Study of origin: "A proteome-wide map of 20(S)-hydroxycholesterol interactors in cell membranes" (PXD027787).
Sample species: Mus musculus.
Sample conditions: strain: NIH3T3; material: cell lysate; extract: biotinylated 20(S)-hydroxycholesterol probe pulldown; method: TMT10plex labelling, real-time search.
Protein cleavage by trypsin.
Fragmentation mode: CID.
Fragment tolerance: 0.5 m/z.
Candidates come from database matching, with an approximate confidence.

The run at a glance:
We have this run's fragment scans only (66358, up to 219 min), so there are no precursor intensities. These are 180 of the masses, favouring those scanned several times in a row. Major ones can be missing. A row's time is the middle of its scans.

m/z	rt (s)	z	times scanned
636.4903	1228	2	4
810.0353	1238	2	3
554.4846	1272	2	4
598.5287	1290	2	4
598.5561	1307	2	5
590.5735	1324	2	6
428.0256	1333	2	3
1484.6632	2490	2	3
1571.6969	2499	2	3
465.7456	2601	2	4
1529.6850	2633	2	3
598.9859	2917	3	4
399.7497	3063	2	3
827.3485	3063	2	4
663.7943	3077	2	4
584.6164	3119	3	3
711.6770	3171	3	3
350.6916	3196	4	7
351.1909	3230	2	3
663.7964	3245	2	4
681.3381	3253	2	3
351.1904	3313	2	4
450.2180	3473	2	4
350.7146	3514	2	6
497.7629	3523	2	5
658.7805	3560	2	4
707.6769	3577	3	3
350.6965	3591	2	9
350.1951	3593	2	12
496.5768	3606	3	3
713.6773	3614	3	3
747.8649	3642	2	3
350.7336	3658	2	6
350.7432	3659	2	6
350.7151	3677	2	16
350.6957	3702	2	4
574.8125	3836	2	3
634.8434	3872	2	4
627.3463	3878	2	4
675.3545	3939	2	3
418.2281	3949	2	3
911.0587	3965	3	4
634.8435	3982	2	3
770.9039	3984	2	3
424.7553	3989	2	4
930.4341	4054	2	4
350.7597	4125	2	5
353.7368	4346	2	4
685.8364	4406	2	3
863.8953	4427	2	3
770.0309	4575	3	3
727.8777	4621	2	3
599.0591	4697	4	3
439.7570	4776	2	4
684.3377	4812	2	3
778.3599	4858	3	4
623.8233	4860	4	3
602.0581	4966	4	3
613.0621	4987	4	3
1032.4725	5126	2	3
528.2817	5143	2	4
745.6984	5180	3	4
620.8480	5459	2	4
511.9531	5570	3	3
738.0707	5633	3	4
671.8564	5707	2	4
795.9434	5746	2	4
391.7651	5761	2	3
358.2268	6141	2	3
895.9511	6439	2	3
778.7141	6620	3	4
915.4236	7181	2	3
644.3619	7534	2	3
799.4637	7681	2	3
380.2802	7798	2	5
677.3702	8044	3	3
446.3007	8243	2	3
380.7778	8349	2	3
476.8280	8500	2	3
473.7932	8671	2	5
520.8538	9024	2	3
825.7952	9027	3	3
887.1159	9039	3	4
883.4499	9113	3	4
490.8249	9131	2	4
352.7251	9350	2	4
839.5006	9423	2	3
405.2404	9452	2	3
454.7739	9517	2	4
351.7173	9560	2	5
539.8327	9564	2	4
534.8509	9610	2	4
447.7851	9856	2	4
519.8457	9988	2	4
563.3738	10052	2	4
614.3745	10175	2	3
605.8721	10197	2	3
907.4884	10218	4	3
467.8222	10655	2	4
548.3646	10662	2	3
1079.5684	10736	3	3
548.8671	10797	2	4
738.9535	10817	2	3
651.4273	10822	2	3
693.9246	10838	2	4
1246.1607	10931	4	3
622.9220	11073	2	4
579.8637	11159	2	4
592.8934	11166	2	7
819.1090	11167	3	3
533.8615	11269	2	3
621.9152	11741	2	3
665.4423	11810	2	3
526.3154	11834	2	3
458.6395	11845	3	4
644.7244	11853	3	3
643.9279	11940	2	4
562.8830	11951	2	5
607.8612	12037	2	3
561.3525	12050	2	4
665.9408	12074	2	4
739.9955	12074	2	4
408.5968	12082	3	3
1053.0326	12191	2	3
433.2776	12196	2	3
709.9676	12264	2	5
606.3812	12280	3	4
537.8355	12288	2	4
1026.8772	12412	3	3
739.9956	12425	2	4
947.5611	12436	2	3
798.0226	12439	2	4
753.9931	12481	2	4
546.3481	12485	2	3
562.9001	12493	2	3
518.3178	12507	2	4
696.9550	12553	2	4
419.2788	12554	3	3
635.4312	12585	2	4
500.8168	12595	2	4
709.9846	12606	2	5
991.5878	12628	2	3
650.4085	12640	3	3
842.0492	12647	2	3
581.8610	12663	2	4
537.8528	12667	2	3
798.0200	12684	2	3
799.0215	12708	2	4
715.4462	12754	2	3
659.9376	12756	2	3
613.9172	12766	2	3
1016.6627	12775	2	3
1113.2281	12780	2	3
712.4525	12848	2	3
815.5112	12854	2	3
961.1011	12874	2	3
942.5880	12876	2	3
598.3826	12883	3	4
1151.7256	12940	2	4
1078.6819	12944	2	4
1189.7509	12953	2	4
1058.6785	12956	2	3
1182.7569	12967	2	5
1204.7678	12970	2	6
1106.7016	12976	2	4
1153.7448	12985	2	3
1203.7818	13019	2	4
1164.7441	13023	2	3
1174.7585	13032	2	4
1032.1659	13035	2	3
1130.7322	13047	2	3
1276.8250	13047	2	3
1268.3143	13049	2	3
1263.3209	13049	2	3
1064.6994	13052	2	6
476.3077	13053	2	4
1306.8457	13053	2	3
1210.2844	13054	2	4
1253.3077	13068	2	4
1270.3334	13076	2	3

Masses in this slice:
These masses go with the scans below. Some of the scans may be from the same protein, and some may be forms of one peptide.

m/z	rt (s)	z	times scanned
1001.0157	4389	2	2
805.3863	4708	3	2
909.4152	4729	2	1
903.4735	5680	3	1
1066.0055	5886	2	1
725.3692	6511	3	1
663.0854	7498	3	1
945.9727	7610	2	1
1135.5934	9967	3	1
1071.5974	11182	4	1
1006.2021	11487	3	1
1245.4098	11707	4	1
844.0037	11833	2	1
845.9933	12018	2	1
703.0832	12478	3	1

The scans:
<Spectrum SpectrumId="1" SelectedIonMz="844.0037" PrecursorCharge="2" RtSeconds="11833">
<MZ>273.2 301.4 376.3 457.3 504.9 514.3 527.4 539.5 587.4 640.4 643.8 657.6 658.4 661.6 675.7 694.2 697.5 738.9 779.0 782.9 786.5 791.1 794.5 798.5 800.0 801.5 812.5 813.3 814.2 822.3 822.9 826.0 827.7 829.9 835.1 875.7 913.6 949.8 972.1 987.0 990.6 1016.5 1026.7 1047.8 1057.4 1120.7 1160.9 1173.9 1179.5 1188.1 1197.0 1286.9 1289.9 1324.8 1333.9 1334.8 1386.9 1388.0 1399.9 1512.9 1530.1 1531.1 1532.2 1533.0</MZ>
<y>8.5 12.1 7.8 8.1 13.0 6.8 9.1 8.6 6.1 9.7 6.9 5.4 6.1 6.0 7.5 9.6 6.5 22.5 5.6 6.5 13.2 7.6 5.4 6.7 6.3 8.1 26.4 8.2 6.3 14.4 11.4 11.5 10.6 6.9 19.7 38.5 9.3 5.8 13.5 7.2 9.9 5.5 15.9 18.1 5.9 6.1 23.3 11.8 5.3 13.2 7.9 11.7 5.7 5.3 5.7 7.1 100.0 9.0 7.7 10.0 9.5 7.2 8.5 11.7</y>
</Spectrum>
Best match: (+229.16)-APELGDTIFIILR 99%
Ion assignments: 661.6 = y5; 875.7 = y7; 990.6 = y8; 1047.8 = y9; 1160.9 = y10; 1289.9 = y11; 1386.9 = y12; 694.2 = y12++; 301.4 = b1; 527.4 = b3; 640.4 = b4; 697.5 = b5; 812.5 = b6; 913.6 = b7; 1026.7 = b8; 1173.9 = b9; 1286.9 = b10; 1399.9 = b11; 1512.9 = b12; 794.5 = b6-H2O; 273.2 = a1; 835.1 = precursor-H2O++; 813.3 = b6 isotope; 1388.0 = y12 isotope

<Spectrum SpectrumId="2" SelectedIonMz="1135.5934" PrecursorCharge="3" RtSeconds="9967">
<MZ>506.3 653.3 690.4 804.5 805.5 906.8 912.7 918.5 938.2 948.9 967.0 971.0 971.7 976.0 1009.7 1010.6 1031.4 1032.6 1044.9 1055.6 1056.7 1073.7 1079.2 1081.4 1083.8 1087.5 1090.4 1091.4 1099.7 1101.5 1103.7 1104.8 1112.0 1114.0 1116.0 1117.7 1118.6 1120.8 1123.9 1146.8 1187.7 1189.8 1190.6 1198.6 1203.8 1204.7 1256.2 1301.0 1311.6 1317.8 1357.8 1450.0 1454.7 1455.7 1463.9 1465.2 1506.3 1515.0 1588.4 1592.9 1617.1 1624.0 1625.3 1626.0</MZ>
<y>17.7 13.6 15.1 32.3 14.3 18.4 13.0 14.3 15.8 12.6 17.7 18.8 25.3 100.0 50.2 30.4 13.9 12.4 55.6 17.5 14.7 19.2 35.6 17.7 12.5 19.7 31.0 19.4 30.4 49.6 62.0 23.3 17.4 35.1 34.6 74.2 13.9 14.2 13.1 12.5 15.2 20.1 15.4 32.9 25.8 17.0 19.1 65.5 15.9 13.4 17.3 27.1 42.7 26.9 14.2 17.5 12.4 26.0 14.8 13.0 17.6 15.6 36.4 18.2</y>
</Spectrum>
Best match: (+229.16)-FEFIQDESGGDK(+229.16)EFLGNLDNNSLK(+229.16) as its M+1 isotope 95%
Ion assignments: 690.4 = y4; 804.5 = y5; 1146.8 = y8; 1203.8 = y9; 1463.9 = y11; 1592.9 = y12; 976.0 = y13++; 1090.4 = y16++; 1198.6 = y18++; 1450.0 = y22++; 506.3 = b2; 653.3 = b3; 1009.7 = b6; 1454.7 = b11; 906.8 = b12++; 971.0 = b13++; 1044.9 = b14++; 1101.5 = b15++; 1301.0 = b19++; 1357.8 = b20++; 1120.8 = b16-H2O++ or b7-H2O; 805.5 = y5 isotope; 1010.6 = b6 isotope; 1204.7 = y9 isotope; 1455.7 = b11 isotope

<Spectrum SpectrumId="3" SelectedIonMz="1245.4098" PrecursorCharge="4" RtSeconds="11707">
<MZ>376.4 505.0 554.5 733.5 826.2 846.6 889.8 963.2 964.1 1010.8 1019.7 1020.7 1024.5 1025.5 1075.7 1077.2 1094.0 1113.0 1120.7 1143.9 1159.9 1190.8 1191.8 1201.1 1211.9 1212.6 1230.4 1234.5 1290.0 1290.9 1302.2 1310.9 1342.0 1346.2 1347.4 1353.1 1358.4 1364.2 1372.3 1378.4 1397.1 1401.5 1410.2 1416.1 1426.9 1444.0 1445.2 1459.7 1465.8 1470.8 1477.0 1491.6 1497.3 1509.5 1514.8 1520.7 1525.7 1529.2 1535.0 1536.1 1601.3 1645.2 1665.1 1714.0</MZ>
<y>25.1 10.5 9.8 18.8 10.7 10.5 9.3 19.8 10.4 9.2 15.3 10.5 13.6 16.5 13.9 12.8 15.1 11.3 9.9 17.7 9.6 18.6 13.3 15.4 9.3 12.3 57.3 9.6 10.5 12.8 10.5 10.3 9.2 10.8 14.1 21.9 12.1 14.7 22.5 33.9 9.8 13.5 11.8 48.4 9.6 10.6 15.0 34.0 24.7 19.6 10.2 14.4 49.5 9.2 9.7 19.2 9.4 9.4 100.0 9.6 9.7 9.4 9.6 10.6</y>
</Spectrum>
Best match: none found

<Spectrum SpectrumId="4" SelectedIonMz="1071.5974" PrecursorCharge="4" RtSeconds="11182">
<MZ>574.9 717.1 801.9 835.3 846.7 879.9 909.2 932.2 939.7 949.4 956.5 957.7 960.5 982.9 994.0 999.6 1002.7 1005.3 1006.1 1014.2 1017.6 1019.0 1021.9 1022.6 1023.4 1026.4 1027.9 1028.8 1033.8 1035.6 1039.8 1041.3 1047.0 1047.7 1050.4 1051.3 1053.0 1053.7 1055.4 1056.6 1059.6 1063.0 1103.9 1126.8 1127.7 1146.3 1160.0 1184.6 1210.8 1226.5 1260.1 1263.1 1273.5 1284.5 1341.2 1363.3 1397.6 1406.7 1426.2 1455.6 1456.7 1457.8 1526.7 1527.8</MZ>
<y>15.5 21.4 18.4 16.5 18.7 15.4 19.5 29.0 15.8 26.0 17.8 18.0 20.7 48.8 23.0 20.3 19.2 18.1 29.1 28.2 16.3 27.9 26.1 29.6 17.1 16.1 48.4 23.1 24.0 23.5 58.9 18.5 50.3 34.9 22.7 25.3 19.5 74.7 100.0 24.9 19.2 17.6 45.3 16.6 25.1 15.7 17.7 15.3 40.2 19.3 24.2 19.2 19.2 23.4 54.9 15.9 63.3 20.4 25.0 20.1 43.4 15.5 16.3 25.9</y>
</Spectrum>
Best match: (+229.16)-M(+15.99)VVTAVGVNSQTGIIFTLLGAGGEEEEK(+229.16)K(+229.16)DEK(+229.16) as its M+1 isotope 98%
Ion assignments: 1047.0 = y13++; 1103.9 = y14++; 1210.8 = y16++; 1284.5 = y17++; 1341.2 = y18++; 1397.6 = y19++; 1426.2 = y20++; 846.7 = b6; 1002.7 = b8; 982.9 = b17++; 960.5 = y4-NH3; 932.2 = b16++ or y19+++; 1160.0 = b21++ or y15++

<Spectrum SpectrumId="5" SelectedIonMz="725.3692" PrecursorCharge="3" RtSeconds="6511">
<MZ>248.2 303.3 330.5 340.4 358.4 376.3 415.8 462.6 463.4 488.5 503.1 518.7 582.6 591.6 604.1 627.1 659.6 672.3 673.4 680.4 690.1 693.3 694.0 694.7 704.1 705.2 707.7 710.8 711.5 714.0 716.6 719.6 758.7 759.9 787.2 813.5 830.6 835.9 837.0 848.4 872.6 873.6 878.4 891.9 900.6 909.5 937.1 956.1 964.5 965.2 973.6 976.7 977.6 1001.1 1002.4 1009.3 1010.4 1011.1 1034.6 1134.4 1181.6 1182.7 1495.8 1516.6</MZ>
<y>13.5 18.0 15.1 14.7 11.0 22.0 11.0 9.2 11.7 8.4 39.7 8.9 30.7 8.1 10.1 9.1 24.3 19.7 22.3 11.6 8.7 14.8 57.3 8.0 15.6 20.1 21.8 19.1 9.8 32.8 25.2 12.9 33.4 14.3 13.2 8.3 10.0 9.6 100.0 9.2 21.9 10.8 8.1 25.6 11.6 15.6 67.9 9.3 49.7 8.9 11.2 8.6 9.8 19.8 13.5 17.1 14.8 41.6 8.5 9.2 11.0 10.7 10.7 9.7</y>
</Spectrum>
Best match: (+229.16)-QSVC(+57.02)DQSFYNGPVSK(+229.16) 90%
Ion assignments: 376.3 = y1; 463.4 = y2; 659.6 = y4; 716.6 = y5; 830.6 = y6; 358.4 = b1; 1034.6 = b7; 1181.6 = b8; 591.6 = b8++; 758.7 = b11++; 813.5 = y6-NH3; 488.5 = y7-H2O++; 582.6 = b8-H2O++; 719.6 = precursor-H2O+++

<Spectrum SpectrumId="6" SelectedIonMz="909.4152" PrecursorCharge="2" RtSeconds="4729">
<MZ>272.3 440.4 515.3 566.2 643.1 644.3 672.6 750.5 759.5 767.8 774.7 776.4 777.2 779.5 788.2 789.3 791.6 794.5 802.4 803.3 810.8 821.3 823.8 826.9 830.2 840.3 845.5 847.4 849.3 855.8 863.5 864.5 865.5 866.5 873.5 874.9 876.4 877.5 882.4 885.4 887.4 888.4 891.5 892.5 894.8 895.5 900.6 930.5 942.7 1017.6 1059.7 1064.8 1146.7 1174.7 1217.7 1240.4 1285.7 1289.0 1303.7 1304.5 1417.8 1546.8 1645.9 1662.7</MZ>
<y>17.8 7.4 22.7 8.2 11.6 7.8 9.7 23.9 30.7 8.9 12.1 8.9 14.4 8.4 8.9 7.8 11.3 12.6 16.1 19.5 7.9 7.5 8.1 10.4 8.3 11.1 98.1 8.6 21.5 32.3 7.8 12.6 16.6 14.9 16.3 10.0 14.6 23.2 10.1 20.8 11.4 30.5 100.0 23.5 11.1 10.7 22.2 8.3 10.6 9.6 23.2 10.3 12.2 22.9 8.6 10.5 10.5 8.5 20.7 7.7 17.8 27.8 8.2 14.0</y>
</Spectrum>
Best match: (+229.16)-GLDEDEEEAAEEPR 99%
Ion assignments: 272.3 = y2; 672.6 = y6; 930.5 = y8; 1059.7 = y9; 1174.7 = y10; 1303.7 = y11; 515.3 = b3; 759.5 = b5; 888.4 = b6; 1017.6 = b7; 1146.7 = b8; 1217.7 = b9; 1417.8 = b11; 1546.8 = b12; 1285.7 = y11-H2O; 900.6 = precursor-H2O++; 1304.5 = y11 isotope

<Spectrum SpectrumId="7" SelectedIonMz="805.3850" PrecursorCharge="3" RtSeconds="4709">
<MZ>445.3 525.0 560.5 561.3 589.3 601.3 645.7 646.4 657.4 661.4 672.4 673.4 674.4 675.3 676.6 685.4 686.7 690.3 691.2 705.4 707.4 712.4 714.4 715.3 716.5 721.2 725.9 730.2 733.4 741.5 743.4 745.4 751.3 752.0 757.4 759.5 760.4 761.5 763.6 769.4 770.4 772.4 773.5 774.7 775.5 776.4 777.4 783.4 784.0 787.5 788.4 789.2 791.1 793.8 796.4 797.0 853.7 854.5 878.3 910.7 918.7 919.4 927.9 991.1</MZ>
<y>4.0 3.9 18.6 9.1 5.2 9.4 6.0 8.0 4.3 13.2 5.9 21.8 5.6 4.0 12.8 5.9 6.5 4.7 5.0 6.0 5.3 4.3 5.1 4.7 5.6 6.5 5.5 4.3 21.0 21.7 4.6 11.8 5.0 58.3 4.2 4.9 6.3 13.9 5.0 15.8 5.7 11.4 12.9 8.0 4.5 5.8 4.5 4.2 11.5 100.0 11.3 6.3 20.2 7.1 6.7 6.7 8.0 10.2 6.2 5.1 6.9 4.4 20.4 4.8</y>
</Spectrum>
Best match: (+229.16)-ESSDPNSC(+57.02)NSTGQLM(+15.99)PSK(+229.16) as its M+1 isotope 60%
Ion assignments: 560.5 = y3; 707.4 = y4; 745.4 = b5; 733.4 = b12++; 927.9 = b15++

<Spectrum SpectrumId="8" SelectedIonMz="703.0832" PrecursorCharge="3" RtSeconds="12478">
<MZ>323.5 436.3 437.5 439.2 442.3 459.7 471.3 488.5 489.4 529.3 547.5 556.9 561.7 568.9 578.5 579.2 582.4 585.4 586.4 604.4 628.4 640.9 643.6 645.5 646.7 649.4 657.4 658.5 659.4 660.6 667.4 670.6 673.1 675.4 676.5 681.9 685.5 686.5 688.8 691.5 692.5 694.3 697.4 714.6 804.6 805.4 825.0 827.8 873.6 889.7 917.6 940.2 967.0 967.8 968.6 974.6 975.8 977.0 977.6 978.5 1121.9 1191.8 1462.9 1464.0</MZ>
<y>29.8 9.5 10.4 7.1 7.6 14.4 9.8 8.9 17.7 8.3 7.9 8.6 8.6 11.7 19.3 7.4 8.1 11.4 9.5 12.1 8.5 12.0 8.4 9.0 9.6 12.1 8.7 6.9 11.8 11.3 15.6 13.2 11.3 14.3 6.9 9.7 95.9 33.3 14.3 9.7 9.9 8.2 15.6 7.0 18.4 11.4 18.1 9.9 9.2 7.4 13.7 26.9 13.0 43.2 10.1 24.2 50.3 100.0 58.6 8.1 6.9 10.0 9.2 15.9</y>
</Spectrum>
Best match: (+229.16)-TEC(+57.02)ALLGFLLDLK(+229.16)R 99%
Ion assignments: 645.5 = y3; 323.5 = y3++; 873.6 = y5; 437.5 = y5++; 825.0 = y12++; 691.5 = b4; 804.6 = b5; 917.6 = b6; 974.6 = b7; 1121.9 = b8; 561.7 = b8++; 1462.9 = b11; 442.3 = b2-H2O; 697.4 = precursor-H2O+++

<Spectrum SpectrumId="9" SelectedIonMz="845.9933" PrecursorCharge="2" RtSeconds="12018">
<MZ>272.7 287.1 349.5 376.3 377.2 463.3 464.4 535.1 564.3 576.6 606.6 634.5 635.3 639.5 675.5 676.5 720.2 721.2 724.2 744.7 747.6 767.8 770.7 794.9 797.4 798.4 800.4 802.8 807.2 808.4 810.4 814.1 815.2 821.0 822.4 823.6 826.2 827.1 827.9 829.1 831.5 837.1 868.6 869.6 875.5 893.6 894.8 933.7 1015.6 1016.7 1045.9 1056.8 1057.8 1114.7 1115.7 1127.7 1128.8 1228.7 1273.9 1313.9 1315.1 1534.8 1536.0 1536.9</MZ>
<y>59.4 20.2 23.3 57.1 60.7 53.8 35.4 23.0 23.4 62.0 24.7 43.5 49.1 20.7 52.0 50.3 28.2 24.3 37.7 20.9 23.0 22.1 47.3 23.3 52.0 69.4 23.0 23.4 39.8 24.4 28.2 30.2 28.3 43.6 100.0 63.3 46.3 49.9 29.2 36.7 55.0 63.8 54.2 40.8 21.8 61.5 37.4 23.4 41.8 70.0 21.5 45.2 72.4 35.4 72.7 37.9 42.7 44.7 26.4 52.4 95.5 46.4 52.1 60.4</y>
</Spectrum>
Best match: (+229.16)-FWAYAFVLSK(+229.16) as its M+1 isotope 99%
Ion assignments: 376.3 = y1; 463.3 = y2; 675.5 = y4; 822.4 = y5; 893.6 = y6; 1056.8 = y7; 1127.7 = y8; 564.3 = y8++; 1313.9 = y9; 377.2 = b1; 797.4 = b4; 1015.6 = b6; 1114.7 = b7; 875.5 = y6-H2O; 894.8 = y6 isotope

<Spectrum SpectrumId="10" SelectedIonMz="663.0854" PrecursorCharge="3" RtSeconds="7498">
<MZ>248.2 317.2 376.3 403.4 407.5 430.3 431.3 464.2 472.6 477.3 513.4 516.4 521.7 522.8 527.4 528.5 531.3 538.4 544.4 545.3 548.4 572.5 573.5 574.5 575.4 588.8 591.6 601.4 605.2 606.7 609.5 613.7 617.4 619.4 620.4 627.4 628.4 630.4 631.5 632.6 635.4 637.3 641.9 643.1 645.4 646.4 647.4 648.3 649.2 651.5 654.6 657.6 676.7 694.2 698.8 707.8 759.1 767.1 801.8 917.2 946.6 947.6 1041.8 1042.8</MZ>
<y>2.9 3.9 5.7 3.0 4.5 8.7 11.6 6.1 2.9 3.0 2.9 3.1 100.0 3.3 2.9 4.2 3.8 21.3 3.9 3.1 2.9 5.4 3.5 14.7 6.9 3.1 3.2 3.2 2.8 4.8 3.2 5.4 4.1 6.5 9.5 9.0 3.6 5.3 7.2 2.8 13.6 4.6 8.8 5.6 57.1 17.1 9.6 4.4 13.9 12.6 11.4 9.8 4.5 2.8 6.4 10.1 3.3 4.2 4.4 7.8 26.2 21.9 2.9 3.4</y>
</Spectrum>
Best match: (+229.16)-K(+229.16)LLLDPSSTPTK(+229.16) 99%
Ion assignments: 376.3 = y1; 477.3 = y2; 574.5 = y3; 946.6 = y7; 531.3 = y8++; 1041.8 = b5; 521.7 = b5++; 707.8 = b9++; 635.4 = y10-H2O++; 575.4 = y3 isotope

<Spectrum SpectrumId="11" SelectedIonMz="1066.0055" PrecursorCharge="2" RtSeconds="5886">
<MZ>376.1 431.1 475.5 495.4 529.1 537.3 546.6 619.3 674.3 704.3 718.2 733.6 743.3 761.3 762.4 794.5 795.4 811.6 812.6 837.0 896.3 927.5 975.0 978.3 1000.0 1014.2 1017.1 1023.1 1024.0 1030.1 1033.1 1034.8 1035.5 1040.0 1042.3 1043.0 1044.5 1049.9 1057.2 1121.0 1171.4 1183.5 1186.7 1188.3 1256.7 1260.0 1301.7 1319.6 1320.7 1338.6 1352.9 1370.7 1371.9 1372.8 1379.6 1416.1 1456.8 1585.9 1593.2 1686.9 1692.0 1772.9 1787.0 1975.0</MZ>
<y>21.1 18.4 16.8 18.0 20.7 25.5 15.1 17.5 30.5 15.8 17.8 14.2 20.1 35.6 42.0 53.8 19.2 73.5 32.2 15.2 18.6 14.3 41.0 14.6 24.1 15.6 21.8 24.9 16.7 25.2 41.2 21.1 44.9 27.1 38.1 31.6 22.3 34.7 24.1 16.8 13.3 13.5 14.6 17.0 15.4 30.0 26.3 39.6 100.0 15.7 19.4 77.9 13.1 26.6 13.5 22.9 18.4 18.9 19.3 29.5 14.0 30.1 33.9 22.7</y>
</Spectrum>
Best match: (+229.16)-DNSQSPSQMDQFC(+57.02)K(+229.16) as its M+1 isotope 60%
Ion assignments: 376.1 = y1; 811.6 = y4; 1456.8 = y10; 674.3 = b4; 761.3 = b5; 1319.6 = b10; 529.1 = b3-NH3; 743.3 = b5-H2O; 927.5 = b7-H2O; 431.1 = a2; 812.6 = y4 isotope

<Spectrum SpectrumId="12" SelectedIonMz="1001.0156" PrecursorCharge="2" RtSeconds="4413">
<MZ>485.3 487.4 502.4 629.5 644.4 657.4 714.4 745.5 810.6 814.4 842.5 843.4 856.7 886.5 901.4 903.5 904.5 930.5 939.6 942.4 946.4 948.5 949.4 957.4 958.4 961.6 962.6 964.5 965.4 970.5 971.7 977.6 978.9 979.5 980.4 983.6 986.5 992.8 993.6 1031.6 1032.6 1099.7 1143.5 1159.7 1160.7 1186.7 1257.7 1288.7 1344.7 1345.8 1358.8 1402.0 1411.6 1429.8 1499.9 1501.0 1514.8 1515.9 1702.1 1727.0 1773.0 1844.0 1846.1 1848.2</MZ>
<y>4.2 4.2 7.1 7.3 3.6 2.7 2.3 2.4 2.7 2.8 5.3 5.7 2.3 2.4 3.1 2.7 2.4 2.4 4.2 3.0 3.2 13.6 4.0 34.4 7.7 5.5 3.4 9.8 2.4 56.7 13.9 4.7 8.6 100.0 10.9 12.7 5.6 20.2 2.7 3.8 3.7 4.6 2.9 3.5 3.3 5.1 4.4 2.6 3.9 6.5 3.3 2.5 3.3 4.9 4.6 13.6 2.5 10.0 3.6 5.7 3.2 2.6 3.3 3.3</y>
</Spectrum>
Best match: (+229.16)-AGEGLGQQGASATAAPETR 99%
Ion assignments: 502.4 = y4; 644.4 = y6; 745.5 = y7; 903.5 = y9; 1031.6 = y11; 1159.7 = y12; 1344.7 = y14; 1514.8 = y16; 487.4 = b3; 657.4 = b5; 714.4 = b6; 842.5 = b7; 970.5 = b8; 1499.9 = b15; 485.3 = y4-NH3; 886.5 = y9-NH3; 957.4 = y10-NH3; 629.5 = a5; 958.4 = y10-NH3 isotope

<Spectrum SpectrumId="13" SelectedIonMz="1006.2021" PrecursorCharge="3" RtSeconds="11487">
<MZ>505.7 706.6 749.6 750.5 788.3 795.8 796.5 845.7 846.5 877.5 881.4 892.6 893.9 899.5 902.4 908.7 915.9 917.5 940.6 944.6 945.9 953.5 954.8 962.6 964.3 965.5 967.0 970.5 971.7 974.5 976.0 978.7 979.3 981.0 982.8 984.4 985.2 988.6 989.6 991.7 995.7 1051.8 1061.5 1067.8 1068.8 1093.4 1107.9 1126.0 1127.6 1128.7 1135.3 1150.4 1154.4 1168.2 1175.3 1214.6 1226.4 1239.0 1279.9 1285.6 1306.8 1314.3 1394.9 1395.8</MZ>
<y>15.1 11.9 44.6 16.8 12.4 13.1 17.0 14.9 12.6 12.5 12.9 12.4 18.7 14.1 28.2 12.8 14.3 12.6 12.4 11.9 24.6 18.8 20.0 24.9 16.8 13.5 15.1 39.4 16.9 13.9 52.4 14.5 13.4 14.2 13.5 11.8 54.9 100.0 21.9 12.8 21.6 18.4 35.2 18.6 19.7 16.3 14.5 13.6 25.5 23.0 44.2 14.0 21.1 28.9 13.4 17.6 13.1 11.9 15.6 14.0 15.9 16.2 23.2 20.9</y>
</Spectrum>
Best match: (+229.16)-GYYEQTGVGPLPVVLFNGM(+15.99)PFEK(+229.16) 90%
Ion assignments: 749.6 = y4; 1067.8 = y7; 1214.6 = y8; 917.5 = y14++; 945.9 = y15++; 971.7 = b6; 1127.6 = b8; 1394.9 = b11; 845.7 = b14++; 902.4 = b15++; 976.0 = b16++; 1061.5 = b18++; 953.5 = y6 or b6-H2O; 750.5 = y4 isotope; 1128.7 = b8 isotope; 1395.8 = b11 isotope

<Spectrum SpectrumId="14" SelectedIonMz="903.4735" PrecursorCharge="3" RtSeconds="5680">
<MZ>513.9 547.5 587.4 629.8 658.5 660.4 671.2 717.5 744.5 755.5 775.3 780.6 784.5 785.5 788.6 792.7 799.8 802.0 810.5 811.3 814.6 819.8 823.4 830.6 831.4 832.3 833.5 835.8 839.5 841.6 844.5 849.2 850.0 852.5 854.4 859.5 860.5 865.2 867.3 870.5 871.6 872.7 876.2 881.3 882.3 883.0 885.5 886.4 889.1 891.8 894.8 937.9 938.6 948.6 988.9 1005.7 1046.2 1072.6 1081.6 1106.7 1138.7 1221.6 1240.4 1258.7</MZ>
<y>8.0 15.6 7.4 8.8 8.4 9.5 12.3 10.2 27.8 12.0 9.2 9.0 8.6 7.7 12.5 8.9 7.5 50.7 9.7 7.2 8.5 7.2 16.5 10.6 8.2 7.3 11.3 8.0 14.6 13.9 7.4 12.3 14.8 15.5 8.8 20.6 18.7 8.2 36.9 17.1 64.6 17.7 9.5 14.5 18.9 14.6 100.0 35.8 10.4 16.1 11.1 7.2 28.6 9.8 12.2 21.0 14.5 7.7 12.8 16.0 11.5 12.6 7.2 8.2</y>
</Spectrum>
Best match: (+229.16)-K(+229.16)TEPSAWTQDTGDTNANGK(+229.16) 99%
Ion assignments: 547.5 = y3; 833.5 = y6; 948.6 = y7; 1005.7 = y8; 1106.7 = y9; 1221.6 = y10; 854.4 = y14++; 587.4 = b1; 1258.7 = b7; 744.5 = b9++; 802.0 = b10++; 881.3 = b12++; 938.6 = b13++; 1046.2 = b15++; 1081.6 = b16++; 1138.7 = b17++; 799.8 = b3-H2O

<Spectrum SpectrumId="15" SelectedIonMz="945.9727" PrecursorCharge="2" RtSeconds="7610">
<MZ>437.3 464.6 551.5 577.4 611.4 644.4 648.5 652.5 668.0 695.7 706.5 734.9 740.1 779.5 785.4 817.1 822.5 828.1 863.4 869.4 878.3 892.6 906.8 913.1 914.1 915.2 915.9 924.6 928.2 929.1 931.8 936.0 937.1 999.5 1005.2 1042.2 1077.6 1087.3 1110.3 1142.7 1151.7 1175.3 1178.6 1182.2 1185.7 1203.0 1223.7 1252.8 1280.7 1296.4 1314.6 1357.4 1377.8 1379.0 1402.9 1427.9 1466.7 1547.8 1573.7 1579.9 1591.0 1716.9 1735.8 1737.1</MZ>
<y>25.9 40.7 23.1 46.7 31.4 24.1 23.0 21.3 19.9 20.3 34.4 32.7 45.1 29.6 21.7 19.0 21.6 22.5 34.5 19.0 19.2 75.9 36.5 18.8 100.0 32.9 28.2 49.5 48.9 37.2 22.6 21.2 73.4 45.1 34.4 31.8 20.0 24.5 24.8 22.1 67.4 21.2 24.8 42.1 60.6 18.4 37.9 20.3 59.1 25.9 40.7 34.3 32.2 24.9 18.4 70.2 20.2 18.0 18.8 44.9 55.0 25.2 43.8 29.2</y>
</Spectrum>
Best match: (+229.16)-AYLEGEC(+57.02)VEWLHR 99%
Ion assignments: 611.4 = y4; 999.5 = y7; 1185.7 = y9; 1314.6 = y10; 1427.9 = y11; 1591.0 = y12; 577.4 = b3; 706.5 = b4; 892.6 = b6; 1151.7 = b8; 1280.7 = b9; 1466.7 = b10; 1579.9 = b11; 1716.9 = b12; 822.5 = y6-NH3; 937.1 = precursor-H2O++

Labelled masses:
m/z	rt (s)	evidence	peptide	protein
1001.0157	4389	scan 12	(+229.16)-AGEGLGQQGASATAAPETR	Rab32
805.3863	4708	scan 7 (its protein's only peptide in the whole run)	(+229.16)-ESSDPNSC(+57.02)NSTGQLM(+15.99)PSK(+229.16) as its M+1 isotope (uncertain)	F2r, if the peptide is right (rests on one peptide)
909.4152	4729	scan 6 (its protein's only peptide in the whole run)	(+229.16)-GLDEDEEEAAEEPR	Inafm2 (rests on one peptide)
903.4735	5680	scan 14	(+229.16)-K(+229.16)TEPSAWTQDTGDTNANGK(+229.16)	Mtdh
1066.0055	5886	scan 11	(+229.16)-DNSQSPSQMDQFC(+57.02)K(+229.16) as its M+1 isotope (uncertain)	Rab32, if the peptide is right
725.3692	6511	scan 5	(+229.16)-QSVC(+57.02)DQSFYNGPVSK(+229.16)	Elovl6
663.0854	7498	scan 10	(+229.16)-K(+229.16)LLLDPSSTPTK(+229.16)	Lamtor1
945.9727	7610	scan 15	(+229.16)-AYLEGEC(+57.02)VEWLHR	MHC class I antigen (A0A286R3P2) (or a close relative)
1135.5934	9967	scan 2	(+229.16)-FEFIQDESGGDK(+229.16)EFLGNLDNNSLK(+229.16) as its M+1 isotope	Mfge8
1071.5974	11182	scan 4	(+229.16)-M(+15.99)VVTAVGVNSQTGIIFTLLGAGGEEEEK(+229.16)K(+229.16)DEK(+229.16) as its M+1 isotope	Atp2b1
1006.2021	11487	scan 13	(+229.16)-GYYEQTGVGPLPVVLFNGM(+15.99)PFEK(+229.16)	Uggt1
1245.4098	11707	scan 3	unassigned	-
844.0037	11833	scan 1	(+229.16)-APELGDTIFIILR	Elovl6
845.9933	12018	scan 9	(+229.16)-FWAYAFVLSK(+229.16) as its M+1 isotope	Elovl6
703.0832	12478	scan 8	(+229.16)-TEC(+57.02)ALLGFLLDLK(+229.16)R	Atp2b1

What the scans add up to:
- Scans 1, 5 and 9: 3 peptides of Very long chain fatty acid elongase 6 (Elovl6, Q920L5). These scans cover residues 96-133 of its 267 residues.
- Scans 4 and 8: 2 peptides of Plasma membrane calcium-transporting ATPase 1 (Atp2b1, G5E829). These scans cover residues 273-304 and 545-558 of its 1220 residues.